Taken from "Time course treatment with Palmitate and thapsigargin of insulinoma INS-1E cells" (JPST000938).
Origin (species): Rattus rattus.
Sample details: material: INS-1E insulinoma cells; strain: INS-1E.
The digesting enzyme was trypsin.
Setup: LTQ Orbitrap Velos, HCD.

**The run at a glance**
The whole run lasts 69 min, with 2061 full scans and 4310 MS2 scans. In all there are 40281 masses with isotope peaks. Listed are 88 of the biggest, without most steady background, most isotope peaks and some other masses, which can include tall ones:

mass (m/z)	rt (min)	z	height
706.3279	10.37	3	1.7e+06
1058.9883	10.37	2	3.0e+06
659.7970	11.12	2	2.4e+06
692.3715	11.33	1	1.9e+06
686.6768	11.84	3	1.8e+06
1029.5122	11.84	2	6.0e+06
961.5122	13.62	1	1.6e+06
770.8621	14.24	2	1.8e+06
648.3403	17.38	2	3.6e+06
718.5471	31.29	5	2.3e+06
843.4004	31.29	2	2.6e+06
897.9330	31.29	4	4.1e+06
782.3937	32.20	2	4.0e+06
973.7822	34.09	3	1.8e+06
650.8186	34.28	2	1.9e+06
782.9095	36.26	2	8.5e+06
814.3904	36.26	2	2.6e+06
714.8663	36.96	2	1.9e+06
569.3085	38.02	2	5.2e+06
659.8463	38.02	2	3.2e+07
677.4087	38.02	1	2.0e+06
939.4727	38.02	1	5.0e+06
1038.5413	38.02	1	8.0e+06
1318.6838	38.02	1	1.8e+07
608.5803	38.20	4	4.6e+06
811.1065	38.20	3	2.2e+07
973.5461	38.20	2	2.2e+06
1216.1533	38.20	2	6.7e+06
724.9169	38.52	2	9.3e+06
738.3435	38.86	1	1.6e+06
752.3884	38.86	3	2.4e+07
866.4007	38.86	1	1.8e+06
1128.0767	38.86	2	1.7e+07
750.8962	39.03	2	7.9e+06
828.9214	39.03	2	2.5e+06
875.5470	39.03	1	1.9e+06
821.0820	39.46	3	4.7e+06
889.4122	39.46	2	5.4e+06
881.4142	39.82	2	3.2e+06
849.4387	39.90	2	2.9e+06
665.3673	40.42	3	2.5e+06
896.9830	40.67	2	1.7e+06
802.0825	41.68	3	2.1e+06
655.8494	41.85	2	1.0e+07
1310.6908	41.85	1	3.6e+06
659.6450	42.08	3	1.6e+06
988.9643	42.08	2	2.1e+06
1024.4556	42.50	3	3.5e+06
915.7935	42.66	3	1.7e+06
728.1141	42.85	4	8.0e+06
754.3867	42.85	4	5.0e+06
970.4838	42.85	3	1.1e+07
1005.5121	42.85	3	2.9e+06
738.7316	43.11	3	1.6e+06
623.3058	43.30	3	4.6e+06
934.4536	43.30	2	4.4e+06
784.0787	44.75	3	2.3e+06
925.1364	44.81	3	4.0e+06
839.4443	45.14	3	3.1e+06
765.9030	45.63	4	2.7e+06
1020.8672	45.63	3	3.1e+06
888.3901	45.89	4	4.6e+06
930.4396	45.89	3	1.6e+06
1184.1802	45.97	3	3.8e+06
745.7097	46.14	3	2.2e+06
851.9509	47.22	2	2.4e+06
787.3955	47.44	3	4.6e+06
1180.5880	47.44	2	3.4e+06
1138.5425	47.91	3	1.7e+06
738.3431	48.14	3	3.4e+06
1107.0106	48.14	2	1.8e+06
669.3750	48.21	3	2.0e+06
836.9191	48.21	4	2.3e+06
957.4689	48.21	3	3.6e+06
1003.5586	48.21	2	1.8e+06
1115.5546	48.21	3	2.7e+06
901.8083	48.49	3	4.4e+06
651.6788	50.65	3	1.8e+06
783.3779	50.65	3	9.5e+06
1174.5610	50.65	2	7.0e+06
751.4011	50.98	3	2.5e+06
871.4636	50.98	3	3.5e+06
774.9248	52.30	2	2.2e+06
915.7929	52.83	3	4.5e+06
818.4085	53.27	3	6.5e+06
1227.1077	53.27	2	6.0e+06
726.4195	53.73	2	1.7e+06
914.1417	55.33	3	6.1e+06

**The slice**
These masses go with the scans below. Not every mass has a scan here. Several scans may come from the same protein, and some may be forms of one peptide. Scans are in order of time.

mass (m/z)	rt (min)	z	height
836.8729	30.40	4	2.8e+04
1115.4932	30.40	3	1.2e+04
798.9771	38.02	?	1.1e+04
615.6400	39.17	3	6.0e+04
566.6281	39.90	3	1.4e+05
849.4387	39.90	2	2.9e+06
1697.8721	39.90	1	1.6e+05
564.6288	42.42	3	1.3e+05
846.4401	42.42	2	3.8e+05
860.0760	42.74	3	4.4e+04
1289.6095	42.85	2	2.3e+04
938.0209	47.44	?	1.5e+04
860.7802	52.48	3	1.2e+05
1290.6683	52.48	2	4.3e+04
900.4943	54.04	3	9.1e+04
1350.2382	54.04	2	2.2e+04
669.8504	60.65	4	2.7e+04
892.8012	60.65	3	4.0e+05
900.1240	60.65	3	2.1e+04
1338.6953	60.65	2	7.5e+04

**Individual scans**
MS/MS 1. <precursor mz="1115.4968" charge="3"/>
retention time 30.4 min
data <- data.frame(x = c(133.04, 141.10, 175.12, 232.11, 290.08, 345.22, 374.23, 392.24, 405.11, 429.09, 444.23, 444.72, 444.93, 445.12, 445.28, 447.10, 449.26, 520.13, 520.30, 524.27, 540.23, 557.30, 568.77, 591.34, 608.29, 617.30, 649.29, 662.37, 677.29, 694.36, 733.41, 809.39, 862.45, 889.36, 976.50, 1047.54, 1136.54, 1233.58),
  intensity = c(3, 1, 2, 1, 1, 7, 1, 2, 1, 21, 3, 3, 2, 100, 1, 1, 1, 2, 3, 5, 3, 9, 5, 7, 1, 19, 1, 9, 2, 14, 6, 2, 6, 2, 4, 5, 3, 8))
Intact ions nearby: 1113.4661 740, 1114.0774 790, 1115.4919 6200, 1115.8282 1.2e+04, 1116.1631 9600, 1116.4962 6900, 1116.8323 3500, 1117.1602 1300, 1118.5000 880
Likeliest peptide: (+304.21)-SGAAAAENAC(+57.02)EDDSC(+57.02)VQAPPTEDHPDVAR (0.99)
From: Consortin, connexin sorting protein (Cnst, A0A8I5ZKG8, Rattus norvegicus)
Fragment annotation: 617.30: y_11^2+ | 694.36: y_6 | 662.37: b_5 | 557.30: y_5 | 1233.58: y_11 | 345.22: y_3 | 591.34: b_4 | 733.41: b_6 | 862.45: b_7 | 1047.54: b_9 | 568.77: y_10^2+ | 976.50: b_8 | 520.30: b_3 | 1136.54: y_10 | 540.23: internal-PPTED | 133.04: imm. C(cam) | 175.12: y_1 | 392.24: b_1 | 809.39: y_7 | 520.13: internal-C(+57.02)EDD | 677.29: internal-PPTEDH | 290.08: internal-C(+57.02)E | 405.11: internal-C(+57.02)ED | 608.29: y_11-H2O^2+ | 449.26: b_2

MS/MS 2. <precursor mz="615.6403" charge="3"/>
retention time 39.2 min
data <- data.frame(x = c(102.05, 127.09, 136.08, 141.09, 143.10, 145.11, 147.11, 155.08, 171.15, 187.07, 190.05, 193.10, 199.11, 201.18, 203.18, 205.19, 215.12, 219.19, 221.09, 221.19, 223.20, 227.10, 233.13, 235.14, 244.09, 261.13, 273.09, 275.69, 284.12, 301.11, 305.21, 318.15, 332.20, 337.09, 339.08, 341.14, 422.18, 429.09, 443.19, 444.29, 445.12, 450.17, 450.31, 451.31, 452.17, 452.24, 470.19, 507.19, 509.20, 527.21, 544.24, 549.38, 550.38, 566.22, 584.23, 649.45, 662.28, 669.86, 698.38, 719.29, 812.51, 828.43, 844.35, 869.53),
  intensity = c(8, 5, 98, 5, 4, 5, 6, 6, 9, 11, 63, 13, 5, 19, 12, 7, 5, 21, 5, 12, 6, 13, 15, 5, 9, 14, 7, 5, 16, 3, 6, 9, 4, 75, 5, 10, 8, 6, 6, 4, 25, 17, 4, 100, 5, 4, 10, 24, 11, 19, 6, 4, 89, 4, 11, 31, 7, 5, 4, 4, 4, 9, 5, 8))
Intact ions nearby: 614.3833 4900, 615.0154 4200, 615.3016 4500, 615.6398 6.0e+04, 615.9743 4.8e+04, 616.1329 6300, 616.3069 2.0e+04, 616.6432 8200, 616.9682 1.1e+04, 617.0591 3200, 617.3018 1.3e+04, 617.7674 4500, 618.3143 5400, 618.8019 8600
Likeliest peptide: (+42.01)-M(+15.99)M(+15.99)LGPEGGEGYVVK(+304.21) (0.99)
From: Heterogeneous nuclear ribonucleoprotein F (Hnrnpf, Q794E4, Rattus norvegicus)
Fragment annotation: 451.31: y_1 | 136.08: imm. Y | 550.38: y_2 | 337.09: b_2 | 190.05: b_1 | 649.45: y_3 | 507.19: b_4 | 527.21: internal-PEGGEG | 450.17: b_3 | 284.12: internal-GPE | 233.13: internal-M(+15.99)L-CO | 261.13: internal-M(+15.99)L | 227.10: internal-PE | 193.10: internal-GY-CO | 187.07: internal-EG | 470.19: internal-PEGGE | 341.14: internal-GPEG | 318.15: internal-M(+15.99)LG | 828.43: y_13^2+ | 244.09: internal-EGG | 869.53: y_5 | 102.05: imm. E | 422.18: a_3 | 273.09: b_2-CH4SO | 305.21: tag ion | 443.19: b_4-CH4SO | 155.08: internal-GP | 199.11: internal-PE-CO | 275.69: y_2^2+ | 221.09: internal-GY | 669.86: y_10^2+ | 127.09: internal-GP-CO | 812.51: y_4 | 698.38: y_11^2+ | 301.11: internal-GGEG

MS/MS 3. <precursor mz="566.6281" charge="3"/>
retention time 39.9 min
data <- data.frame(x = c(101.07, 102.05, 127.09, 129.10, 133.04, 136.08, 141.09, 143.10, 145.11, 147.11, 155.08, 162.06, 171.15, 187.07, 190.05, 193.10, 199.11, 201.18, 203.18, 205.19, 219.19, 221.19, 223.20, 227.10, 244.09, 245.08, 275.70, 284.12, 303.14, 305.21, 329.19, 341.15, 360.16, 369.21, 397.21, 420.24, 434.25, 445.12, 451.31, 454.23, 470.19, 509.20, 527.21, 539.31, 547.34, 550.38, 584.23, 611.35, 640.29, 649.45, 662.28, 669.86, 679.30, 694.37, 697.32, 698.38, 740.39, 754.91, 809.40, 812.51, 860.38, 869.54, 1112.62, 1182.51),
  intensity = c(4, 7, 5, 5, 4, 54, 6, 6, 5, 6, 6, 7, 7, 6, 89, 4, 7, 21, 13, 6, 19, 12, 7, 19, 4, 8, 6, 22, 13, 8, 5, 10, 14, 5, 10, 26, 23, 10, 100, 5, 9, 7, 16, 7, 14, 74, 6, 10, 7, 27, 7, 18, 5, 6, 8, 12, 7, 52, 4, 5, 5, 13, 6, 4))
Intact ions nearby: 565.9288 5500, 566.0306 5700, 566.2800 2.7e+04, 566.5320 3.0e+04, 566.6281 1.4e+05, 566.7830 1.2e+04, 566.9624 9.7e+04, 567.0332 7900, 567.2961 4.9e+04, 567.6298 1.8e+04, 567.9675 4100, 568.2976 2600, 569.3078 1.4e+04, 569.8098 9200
Against scan 2, this peptide measures about 147.04 Da lighter. The peaks in common include scan 2's y_1, y_2, y_2^2+, y_3, y_4, y_5, y_10^2+ and y_11^2+. Shifted by that mass, divided by the ion's charge: that scan's b_3 to 303.14 (b_2 here), b_4 to 360.16 (b_3 here), y_13^2+ to 754.91 (y_12^2+ here).
Likeliest peptide: (+42.01)-M(+15.99)LGPEGGEGYVVK(+304.21) (0.99)
From: Heterogeneous nuclear ribonucleoprotein F (Hnrnpf, Q794E4, Rattus norvegicus)
Fragment annotation: 451.31: y_1 | 190.05: b_1 | 550.38: y_2 | 136.08: imm. Y | 754.91: y_12^2+ | 649.45: y_3 | 284.12: internal-GPE | 227.10: internal-PE | 669.86: y_10^2+ | 527.21: internal-PEGGEG | 360.16: b_3 | 303.14: b_2 | 869.54: y_5 | 698.38: y_11^2+ | 341.15: internal-GPEG | 397.21: internal-LGPE | 470.19: internal-PEGGE | 305.21: tag ion | 102.05: imm. E | 199.11: internal-PE-CO | 162.06: a_1 | 187.07: internal-EG | 1112.62: y_8 | 275.70: y_2^2+ | 155.08: internal-GP | 127.09: internal-GP-CO | 812.51: y_4 | 244.09: internal-EGG

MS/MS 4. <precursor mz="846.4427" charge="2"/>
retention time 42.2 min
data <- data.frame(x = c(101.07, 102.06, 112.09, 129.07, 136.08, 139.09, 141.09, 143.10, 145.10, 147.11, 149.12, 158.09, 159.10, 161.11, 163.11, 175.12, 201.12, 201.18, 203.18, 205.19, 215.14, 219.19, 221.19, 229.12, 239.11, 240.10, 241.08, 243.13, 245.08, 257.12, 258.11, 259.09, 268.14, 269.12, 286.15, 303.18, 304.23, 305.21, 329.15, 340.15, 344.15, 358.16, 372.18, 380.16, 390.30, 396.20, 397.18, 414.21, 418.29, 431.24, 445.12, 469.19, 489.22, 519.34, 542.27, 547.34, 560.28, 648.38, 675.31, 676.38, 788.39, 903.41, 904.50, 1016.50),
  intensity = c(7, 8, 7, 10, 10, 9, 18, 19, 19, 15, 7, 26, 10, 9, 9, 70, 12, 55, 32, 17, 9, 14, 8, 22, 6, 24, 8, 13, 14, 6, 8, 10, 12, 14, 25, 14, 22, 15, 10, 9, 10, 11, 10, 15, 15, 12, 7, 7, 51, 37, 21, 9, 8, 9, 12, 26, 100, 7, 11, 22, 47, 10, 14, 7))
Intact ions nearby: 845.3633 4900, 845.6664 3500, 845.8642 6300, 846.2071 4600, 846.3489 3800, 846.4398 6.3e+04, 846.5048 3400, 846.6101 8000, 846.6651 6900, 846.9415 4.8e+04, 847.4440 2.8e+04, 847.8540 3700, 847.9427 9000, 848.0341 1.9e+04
Likeliest peptide: (+304.21)-LEELDLDEQQR (0.99)
From: Dual specificity mitogen-activated protein kinase kinase 2 (Map2k2, P36506, Rattus norvegicus)
Fragment annotation: 560.28: y_4 | 175.12: y_1 | 418.29: b_1 | 788.39: y_6 | 431.24: y_3 | 547.34: b_2 | 158.09: y_1-NH3 | 286.15: y_2-NH3 | 240.10: internal-EQ-H2O | 676.38: b_3 | 229.12: internal-LD | 390.30: a_1 | 305.21: tag ion | 303.18: y_2 | 245.08: internal-DE | 243.13: internal-EL | 542.27: y_4-H2O | 201.12: internal-LD-CO | 675.31: y_5 | 358.16: internal-ELD | 344.15: internal-DLD | 259.09: internal-EE | 372.18: internal-EEL | 329.15: y_5-H2O^2+ | 903.41: y_7 | 340.15: internal-ELD-H2O | 215.14: internal-EL-CO | 519.34: a_2 | 241.08: internal-EE-H2O | 102.06: imm. E | 258.11: internal-EQ | 1016.50: y_8 | 101.07: imm. Q | 414.21: y_3-NH3 | 112.09: imm. R-NH3 | 648.38: a_3 | 257.12: internal-QQ

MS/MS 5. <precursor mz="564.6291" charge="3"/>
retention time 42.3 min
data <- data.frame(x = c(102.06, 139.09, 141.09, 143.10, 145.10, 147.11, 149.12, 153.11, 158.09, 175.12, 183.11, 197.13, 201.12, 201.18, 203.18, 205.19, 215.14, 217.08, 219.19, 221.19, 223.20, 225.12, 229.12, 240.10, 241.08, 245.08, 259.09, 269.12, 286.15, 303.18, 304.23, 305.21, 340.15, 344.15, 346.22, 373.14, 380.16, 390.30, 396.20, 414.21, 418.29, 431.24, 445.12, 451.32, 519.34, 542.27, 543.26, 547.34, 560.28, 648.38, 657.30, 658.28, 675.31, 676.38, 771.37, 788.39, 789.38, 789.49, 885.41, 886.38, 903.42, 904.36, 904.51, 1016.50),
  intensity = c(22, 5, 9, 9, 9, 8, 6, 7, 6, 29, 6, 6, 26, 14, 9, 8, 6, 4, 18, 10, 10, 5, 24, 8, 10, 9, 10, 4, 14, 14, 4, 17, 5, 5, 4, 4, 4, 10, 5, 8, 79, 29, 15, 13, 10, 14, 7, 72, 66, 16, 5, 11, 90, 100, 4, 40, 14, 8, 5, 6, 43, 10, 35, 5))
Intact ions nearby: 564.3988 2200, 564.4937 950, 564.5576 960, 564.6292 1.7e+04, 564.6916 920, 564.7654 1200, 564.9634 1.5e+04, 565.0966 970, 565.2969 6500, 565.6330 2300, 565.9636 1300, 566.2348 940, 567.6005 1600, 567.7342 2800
Same neutral mass as scan 4, at another charge and at about the same time. Shared peaks include scan 4's y_1, y_2, y_3, y_4, y_5, y_6, y_7 and y_8.
Likeliest peptide: (+304.21)-LEELDLDEQQR (0.99)
From: Dual specificity mitogen-activated protein kinase kinase 2 (Map2k2, P36506, Rattus norvegicus)
Fragment annotation: 676.38: b_3 | 675.31: y_5 | 418.29: b_1 | 547.34: b_2 | 560.28: y_4 | 903.42: y_7 | 788.39: y_6 | 175.12: y_1 | 431.24: y_3 | 201.12: internal-LD-CO | 229.12: internal-LD | 102.06: imm. E | 305.21: tag ion | 648.38: a_3 | 542.27: y_4-H2O | 286.15: y_2-NH3 | 303.18: y_2 | 658.28: y_5-NH3 | 519.34: a_2 | 390.30: a_1 | 241.08: internal-EE-H2O | 259.09: internal-EE | 245.08: internal-DE | 414.21: y_3-NH3 | 543.26: y_4-NH3 | 158.09: y_1-NH3 | 886.38: y_7-NH3 | 1016.50: y_8 | 657.30: y_5-H2O | 344.15: internal-DLD | 885.41: y_7-H2O | 217.08: internal-DE-CO | 373.14: internal-DEQ | 771.37: y_6-NH3

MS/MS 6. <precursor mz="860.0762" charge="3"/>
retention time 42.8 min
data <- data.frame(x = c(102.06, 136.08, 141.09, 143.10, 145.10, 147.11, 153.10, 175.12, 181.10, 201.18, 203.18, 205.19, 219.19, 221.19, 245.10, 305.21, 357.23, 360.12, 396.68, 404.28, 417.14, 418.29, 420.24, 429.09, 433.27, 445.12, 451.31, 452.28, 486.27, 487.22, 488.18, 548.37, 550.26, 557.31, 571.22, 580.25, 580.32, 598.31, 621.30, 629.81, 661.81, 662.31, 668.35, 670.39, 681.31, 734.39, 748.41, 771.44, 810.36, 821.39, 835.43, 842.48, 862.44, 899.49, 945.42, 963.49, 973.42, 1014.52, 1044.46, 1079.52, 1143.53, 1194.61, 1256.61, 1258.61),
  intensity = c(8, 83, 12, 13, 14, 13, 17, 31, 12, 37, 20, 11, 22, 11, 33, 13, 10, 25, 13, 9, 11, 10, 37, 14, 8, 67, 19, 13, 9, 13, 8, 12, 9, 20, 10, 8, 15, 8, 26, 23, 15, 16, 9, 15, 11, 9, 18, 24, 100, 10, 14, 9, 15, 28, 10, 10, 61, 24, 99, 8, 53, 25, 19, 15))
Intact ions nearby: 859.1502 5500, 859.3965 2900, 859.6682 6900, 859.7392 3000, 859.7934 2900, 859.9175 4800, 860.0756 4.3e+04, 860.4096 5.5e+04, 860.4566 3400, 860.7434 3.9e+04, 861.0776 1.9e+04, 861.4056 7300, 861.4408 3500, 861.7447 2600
Likeliest peptide: (+304.21)-DC(+57.02)TEYAVLPM(+15.99)DGATLAEVM(+15.99)R (0.99)
From: Clustered mitochondria protein homolog (Cluh, A0A0U1RRV5, Rattus norvegicus)
Fragment annotation: 810.36: b_4 | 1044.46: b_6 | 136.08: imm. Y | 973.42: b_5 | 1143.53: b_7 | 420.24: b_1 | 245.10: internal-PM(+15.99) | 175.12: y_1 | 899.49: y_9-CH4SO | 621.30: y_5 | 360.12: internal-PM(+15.99)D | 1014.52: y_10-CH4SO | 771.44: y_7-CH4SO | 629.81: y_12-CH4SO^2+ | 557.31: y_5-CH4SO | 1256.61: b_8 | 662.31: y_12^2+ 13C | 1258.61: y_12-CH4SO | 661.81: y_12^2+ | 670.39: y_6-CH4SO | 835.43: y_7 | 305.21: tag ion | 681.31: b_3 | 417.14: internal-PM(+15.99)DG | 945.42: a_5 | 963.49: y_9 | 357.23: y_3-CH4SO | 734.39: y_6 | 842.48: y_8-CH4SO | 486.27: y_4-CH4SO | 550.26: y_4 | 488.18: internal-PM(+15.99)DGA | 102.06: imm. E

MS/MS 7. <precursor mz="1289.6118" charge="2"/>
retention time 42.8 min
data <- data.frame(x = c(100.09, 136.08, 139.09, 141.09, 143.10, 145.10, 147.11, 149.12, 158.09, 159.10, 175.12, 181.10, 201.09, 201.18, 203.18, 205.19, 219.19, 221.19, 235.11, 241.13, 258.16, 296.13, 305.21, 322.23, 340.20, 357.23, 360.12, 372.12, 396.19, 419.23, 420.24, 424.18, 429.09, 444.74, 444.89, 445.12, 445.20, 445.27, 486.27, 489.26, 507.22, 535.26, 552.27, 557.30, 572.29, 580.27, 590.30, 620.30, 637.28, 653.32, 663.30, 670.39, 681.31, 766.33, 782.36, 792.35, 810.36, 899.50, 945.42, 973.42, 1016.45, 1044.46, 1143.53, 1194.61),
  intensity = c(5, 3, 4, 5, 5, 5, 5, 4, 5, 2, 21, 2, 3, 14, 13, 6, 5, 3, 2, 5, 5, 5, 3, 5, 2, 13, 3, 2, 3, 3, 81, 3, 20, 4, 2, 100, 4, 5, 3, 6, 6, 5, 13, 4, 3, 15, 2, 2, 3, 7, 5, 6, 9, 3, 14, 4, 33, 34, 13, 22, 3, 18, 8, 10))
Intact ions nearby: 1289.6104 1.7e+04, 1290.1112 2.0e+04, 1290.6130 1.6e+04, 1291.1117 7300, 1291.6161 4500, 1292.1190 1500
Same neutral mass as scan 6, in a different charge state and at about the same time. The peaks in common include scan 6's b_1, b_3, b_4, b_5, b_6, b_7 and y_1.
Likeliest peptide: (+304.21)-DC(+57.02)TEYAVLPM(+15.99)DGATLAEVM(+15.99)R (0.90)
From: Clustered mitochondria protein homolog (Cluh, A0A0U1RRV5, Rattus norvegicus)
Fragment annotation: 420.24: b_1 | 899.50: y_9-CH4SO | 810.36: b_4 | 973.42: b_5 | 175.12: y_1 | 1044.46: b_6 | 580.27: b_2 | 782.36: a_4 | 357.23: y_3-CH4SO | 552.27: a_2 | 945.42: a_5 | 681.31: b_3 | 1143.53: b_7 | 653.32: a_3 | 670.39: y_6-CH4SO | 258.16: y_2-CH4SO | 158.09: y_1-NH3 | 663.30: b_3-H2O | 792.35: b_4-H2O | 557.30: y_5-CH4SO | 486.27: y_4-CH4SO | 360.12: internal-PM(+15.99)D | 305.21: tag ion | 1016.45: a_6 | 136.08: imm. Y

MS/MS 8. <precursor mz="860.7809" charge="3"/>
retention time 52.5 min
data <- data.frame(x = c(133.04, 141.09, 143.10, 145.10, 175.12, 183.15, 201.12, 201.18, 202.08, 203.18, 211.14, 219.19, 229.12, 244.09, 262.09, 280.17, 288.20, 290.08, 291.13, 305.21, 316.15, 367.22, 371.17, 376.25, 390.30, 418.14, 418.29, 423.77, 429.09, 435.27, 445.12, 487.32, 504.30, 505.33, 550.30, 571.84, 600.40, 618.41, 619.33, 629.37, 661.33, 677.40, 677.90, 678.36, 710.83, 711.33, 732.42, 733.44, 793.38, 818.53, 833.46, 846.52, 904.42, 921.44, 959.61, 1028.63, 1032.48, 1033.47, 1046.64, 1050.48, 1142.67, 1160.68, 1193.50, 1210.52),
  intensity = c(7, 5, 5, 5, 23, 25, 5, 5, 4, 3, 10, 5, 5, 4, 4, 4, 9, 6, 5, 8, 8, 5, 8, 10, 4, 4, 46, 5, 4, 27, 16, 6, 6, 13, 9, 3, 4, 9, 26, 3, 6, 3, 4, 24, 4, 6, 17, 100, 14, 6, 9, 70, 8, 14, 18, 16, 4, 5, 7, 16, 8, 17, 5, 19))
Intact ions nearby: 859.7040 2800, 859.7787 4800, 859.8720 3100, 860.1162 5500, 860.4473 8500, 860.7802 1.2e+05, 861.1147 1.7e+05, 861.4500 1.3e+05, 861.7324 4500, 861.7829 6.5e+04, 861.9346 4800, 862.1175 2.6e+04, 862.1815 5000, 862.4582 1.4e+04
Likeliest peptide: (+304.21)-ISLDLLSNPLC(+57.02)EQDQDFLR (0.99)
From: Bridging integrator 3 (Bin3, Q68FW8, Rattus norvegicus)
Fragment annotation: 733.44: b_4 | 846.52: b_5 | 418.29: b_1 | 435.27: y_3 | 183.15: internal-PL-CO | 678.36: y_5 | 175.12: y_1 | 1210.52: y_9 | 959.61: b_6 | 1160.68: b_8 | 1028.63: b_7-H2O | 1050.48: y_8 | 921.44: y_7 | 793.38: y_6 | 505.33: b_2 | 211.14: internal-PL | 618.41: b_3 | 550.30: y_4 | 288.20: y_2 | 316.15: internal-SLD | 904.42: y_7-NH3 | 305.21: tag ion | 371.17: internal-PLC(+57.02) | 1142.67: b_8-H2O | 1046.64: b_7 | 133.04: imm. C(cam) | 661.33: y_5-NH3 | 711.33: y_11^2+ 13C | 818.53: a_5 | 290.08: internal-C(+57.02)E | 487.32: b_2-H2O | 201.12: internal-SL | 1193.50: y_9-NH3 | 229.12: internal-LD | 1033.47: y_8-NH3 | 710.83: y_11^2+ | 600.40: b_3-H2O | 390.30: a_1 | 418.14: internal-C(+57.02)EQ | 262.09: internal-C(+57.02)E-CO | 1032.48: y_8-H2O | 202.08: internal-SN | 244.09: internal-QD

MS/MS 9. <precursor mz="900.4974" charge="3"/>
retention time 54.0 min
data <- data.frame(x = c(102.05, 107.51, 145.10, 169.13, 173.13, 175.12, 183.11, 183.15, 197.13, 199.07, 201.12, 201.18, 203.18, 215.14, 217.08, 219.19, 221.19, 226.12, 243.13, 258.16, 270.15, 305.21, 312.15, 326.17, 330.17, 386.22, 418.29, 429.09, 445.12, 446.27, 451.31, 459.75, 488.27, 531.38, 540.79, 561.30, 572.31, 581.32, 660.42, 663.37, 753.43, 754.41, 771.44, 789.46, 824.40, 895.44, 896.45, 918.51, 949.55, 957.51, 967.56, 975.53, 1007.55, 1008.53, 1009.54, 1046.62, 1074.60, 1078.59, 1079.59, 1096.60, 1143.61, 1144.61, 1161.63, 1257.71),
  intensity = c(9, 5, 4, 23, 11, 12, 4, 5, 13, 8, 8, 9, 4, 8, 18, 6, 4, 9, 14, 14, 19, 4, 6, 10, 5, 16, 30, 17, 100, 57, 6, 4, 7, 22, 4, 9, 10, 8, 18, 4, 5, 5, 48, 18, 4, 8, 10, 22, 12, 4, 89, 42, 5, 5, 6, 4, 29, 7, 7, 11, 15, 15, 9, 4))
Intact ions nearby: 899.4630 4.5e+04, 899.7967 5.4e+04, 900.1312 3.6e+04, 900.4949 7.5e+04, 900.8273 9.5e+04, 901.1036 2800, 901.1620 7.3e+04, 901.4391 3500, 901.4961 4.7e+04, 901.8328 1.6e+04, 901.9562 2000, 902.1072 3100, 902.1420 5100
Likeliest peptide: (+304.21)-LLEEEGVSLSELEPVPLDGLTR (0.99)
From: Cytosolic iron-sulfur assembly component 3 (Ciao3, Q5BK18, Rattus norvegicus)
Fragment annotation: 967.56: y_9 | 446.27: y_4 | 771.44: y_7 | 975.53: b_6 | 418.29: b_1 | 1074.60: b_7 | 169.13: internal-PV-CO | 918.51: b_5 | 531.38: b_2 | 217.08: internal-SE | 789.46: b_4 | 660.42: b_3 | 386.22: y_7^2+ | 1144.61: b_8-H2O 13C | 1143.61: b_8-H2O | 258.16: y_2-H2O | 243.13: internal-LE | 197.13: internal-PV | 175.12: y_1 | 949.55: y_9-H2O | 1096.60: y_10 | 173.13: internal-SL-CO | 326.17: internal-EPV | 561.30: y_5 | 102.05: imm. E | 1161.63: b_8 | 215.14: internal-LT | 199.07: internal-SE-H2O | 201.12: internal-SL | 1079.59: y_10-H2O 13C | 1078.59: y_10-H2O | 312.15: internal-LSE-H2O | 754.41: y_7-NH3 | 330.17: internal-LSE | 753.43: y_7-H2O | 957.51: b_6-H2O | 183.11: internal-SL-H2O | 305.21: tag ion

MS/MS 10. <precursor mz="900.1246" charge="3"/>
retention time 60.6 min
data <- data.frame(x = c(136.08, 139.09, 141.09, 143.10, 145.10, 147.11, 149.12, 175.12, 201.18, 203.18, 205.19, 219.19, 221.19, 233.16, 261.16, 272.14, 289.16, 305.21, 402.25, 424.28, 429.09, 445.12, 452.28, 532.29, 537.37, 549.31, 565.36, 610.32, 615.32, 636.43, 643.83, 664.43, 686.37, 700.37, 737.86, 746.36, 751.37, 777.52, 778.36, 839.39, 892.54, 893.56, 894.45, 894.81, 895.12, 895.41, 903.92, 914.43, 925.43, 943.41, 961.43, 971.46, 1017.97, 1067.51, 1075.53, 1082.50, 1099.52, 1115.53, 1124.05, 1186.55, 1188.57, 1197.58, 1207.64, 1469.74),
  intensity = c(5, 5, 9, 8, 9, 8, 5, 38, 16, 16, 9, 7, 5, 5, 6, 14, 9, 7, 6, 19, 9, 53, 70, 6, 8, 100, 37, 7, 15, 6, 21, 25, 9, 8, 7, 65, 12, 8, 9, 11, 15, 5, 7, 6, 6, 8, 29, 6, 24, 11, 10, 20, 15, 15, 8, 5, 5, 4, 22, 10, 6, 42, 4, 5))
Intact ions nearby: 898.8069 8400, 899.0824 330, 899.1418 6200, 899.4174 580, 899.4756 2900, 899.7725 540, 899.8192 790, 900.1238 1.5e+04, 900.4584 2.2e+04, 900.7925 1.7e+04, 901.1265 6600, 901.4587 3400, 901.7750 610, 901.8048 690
Likeliest peptide: none found

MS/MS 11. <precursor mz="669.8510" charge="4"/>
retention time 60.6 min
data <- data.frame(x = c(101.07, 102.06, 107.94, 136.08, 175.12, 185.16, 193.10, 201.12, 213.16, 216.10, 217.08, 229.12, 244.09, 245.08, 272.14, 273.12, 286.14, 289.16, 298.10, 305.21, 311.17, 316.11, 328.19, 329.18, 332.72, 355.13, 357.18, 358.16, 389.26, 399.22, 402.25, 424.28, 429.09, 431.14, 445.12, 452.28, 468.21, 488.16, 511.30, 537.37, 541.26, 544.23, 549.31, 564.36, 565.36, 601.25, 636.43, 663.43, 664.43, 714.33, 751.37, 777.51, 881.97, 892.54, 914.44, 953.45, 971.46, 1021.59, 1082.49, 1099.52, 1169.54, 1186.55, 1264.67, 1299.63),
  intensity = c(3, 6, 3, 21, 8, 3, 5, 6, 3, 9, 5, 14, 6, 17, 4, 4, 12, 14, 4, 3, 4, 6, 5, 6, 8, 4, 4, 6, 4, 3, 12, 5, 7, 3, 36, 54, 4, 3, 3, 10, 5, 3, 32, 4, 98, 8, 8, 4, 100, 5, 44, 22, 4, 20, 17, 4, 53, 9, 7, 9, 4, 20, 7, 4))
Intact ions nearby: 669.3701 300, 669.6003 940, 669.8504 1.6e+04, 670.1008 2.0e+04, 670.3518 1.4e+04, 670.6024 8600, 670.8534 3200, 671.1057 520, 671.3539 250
Likeliest peptide: (+304.21)-FLVLDEADGLLSQGYSDFINR (0.99)
From: ATP-dependent RNA helicase DDX1 (Ddx1, Q641Y8, Rattus norvegicus)
Fragment annotation: 664.43: b_3 | 565.36: b_2 | 452.28: b_1 | 971.46: y_8 | 751.37: y_6 | 549.31: y_4 | 777.51: b_4 | 136.08: imm. Y | 1186.55: y_10 | 892.54: b_5 | 245.08: internal-DE | 914.44: y_7 | 289.16: y_2 | 229.12: internal-LD | 286.14: internal-DGL | 402.25: y_3 | 537.37: a_2 | 1021.59: b_6 | 1099.52: y_9 | 216.10: internal-SQ | 636.43: a_3 | 175.12: y_1 | 1082.49: y_9-NH3 | 1264.67: b_9 | 358.16: internal-LDE | 201.12: internal-LS | 329.18: internal-LSQ | 316.11: internal-DEA | 102.06: imm. E | 244.09: internal-ADG | 217.08: internal-DE-CO | 541.26: y_9-H2O^2+ | 424.28: a_1 | 328.19: internal-VLD | 272.14: y_2-NH3 | 273.12: internal-SQG | 311.17: internal-LSQ-H2O | 953.45: y_8-H2O | 357.18: internal-ADGL | 1299.63: y_11 | 298.10: internal-DEA-H2O | 101.07: imm. Q | 213.16: internal-LV | 399.22: internal-DGLL | 431.14: internal-DEAD | 185.16: internal-LV-CO | 305.21: tag ion

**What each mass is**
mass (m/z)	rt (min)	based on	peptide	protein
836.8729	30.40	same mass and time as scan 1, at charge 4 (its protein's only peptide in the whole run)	(+304.21)-SGAAAAENAC(+57.02)EDDSC(+57.02)VQAPPTEDHPDVAR	Cnst (rests on one peptide)
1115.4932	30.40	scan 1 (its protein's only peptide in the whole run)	(+304.21)-SGAAAAENAC(+57.02)EDDSC(+57.02)VQAPPTEDHPDVAR	Cnst (rests on one peptide)
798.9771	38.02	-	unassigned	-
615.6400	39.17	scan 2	(+42.01)-M(+15.99)M(+15.99)LGPEGGEGYVVK(+304.21)	Hnrnpf
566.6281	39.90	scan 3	(+42.01)-M(+15.99)LGPEGGEGYVVK(+304.21)	Hnrnpf
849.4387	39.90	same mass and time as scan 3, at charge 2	(+42.01)-M(+15.99)LGPEGGEGYVVK(+304.21)	Hnrnpf
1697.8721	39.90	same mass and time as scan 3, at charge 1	(+42.01)-M(+15.99)LGPEGGEGYVVK(+304.21)	Hnrnpf
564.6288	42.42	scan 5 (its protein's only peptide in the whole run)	(+304.21)-LEELDLDEQQR	Map2k2 (rests on one peptide)
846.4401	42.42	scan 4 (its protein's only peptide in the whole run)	(+304.21)-LEELDLDEQQR	Map2k2 (rests on one peptide)
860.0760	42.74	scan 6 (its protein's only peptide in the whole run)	(+304.21)-DC(+57.02)TEYAVLPM(+15.99)DGATLAEVM(+15.99)R	Cluh (rests on one peptide)
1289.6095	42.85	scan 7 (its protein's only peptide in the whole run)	(+304.21)-DC(+57.02)TEYAVLPM(+15.99)DGATLAEVM(+15.99)R	Cluh (rests on one peptide)
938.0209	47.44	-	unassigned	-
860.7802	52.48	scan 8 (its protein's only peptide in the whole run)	(+304.21)-ISLDLLSNPLC(+57.02)EQDQDFLR	Bin3 (rests on one peptide)
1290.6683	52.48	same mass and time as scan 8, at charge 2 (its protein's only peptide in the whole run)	(+304.21)-ISLDLLSNPLC(+57.02)EQDQDFLR	Bin3 (rests on one peptide)
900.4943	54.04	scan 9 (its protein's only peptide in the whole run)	(+304.21)-LLEEEGVSLSELEPVPLDGLTR	Ciao3 (rests on one peptide)
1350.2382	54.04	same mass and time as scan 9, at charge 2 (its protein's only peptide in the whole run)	(+304.21)-LLEEEGVSLSELEPVPLDGLTR	Ciao3 (rests on one peptide)
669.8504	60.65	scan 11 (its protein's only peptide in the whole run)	(+304.21)-FLVLDEADGLLSQGYSDFINR	Ddx1 (rests on one peptide)
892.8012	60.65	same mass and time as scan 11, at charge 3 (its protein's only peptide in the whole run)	(+304.21)-FLVLDEADGLLSQGYSDFINR	Ddx1 (rests on one peptide)
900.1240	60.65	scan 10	unassigned	-
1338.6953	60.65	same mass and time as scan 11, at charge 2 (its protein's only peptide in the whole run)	(+304.21)-FLVLDEADGLLSQGYSDFINR	Ddx1 (rests on one peptide)

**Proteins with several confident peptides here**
- Scans 2 and 3: 2 peptides of Heterogeneous nuclear ribonucleoprotein F (Hnrnpf, Q794E4, Rattus norvegicus). These scans cover residues 1-14 of its 415 residues.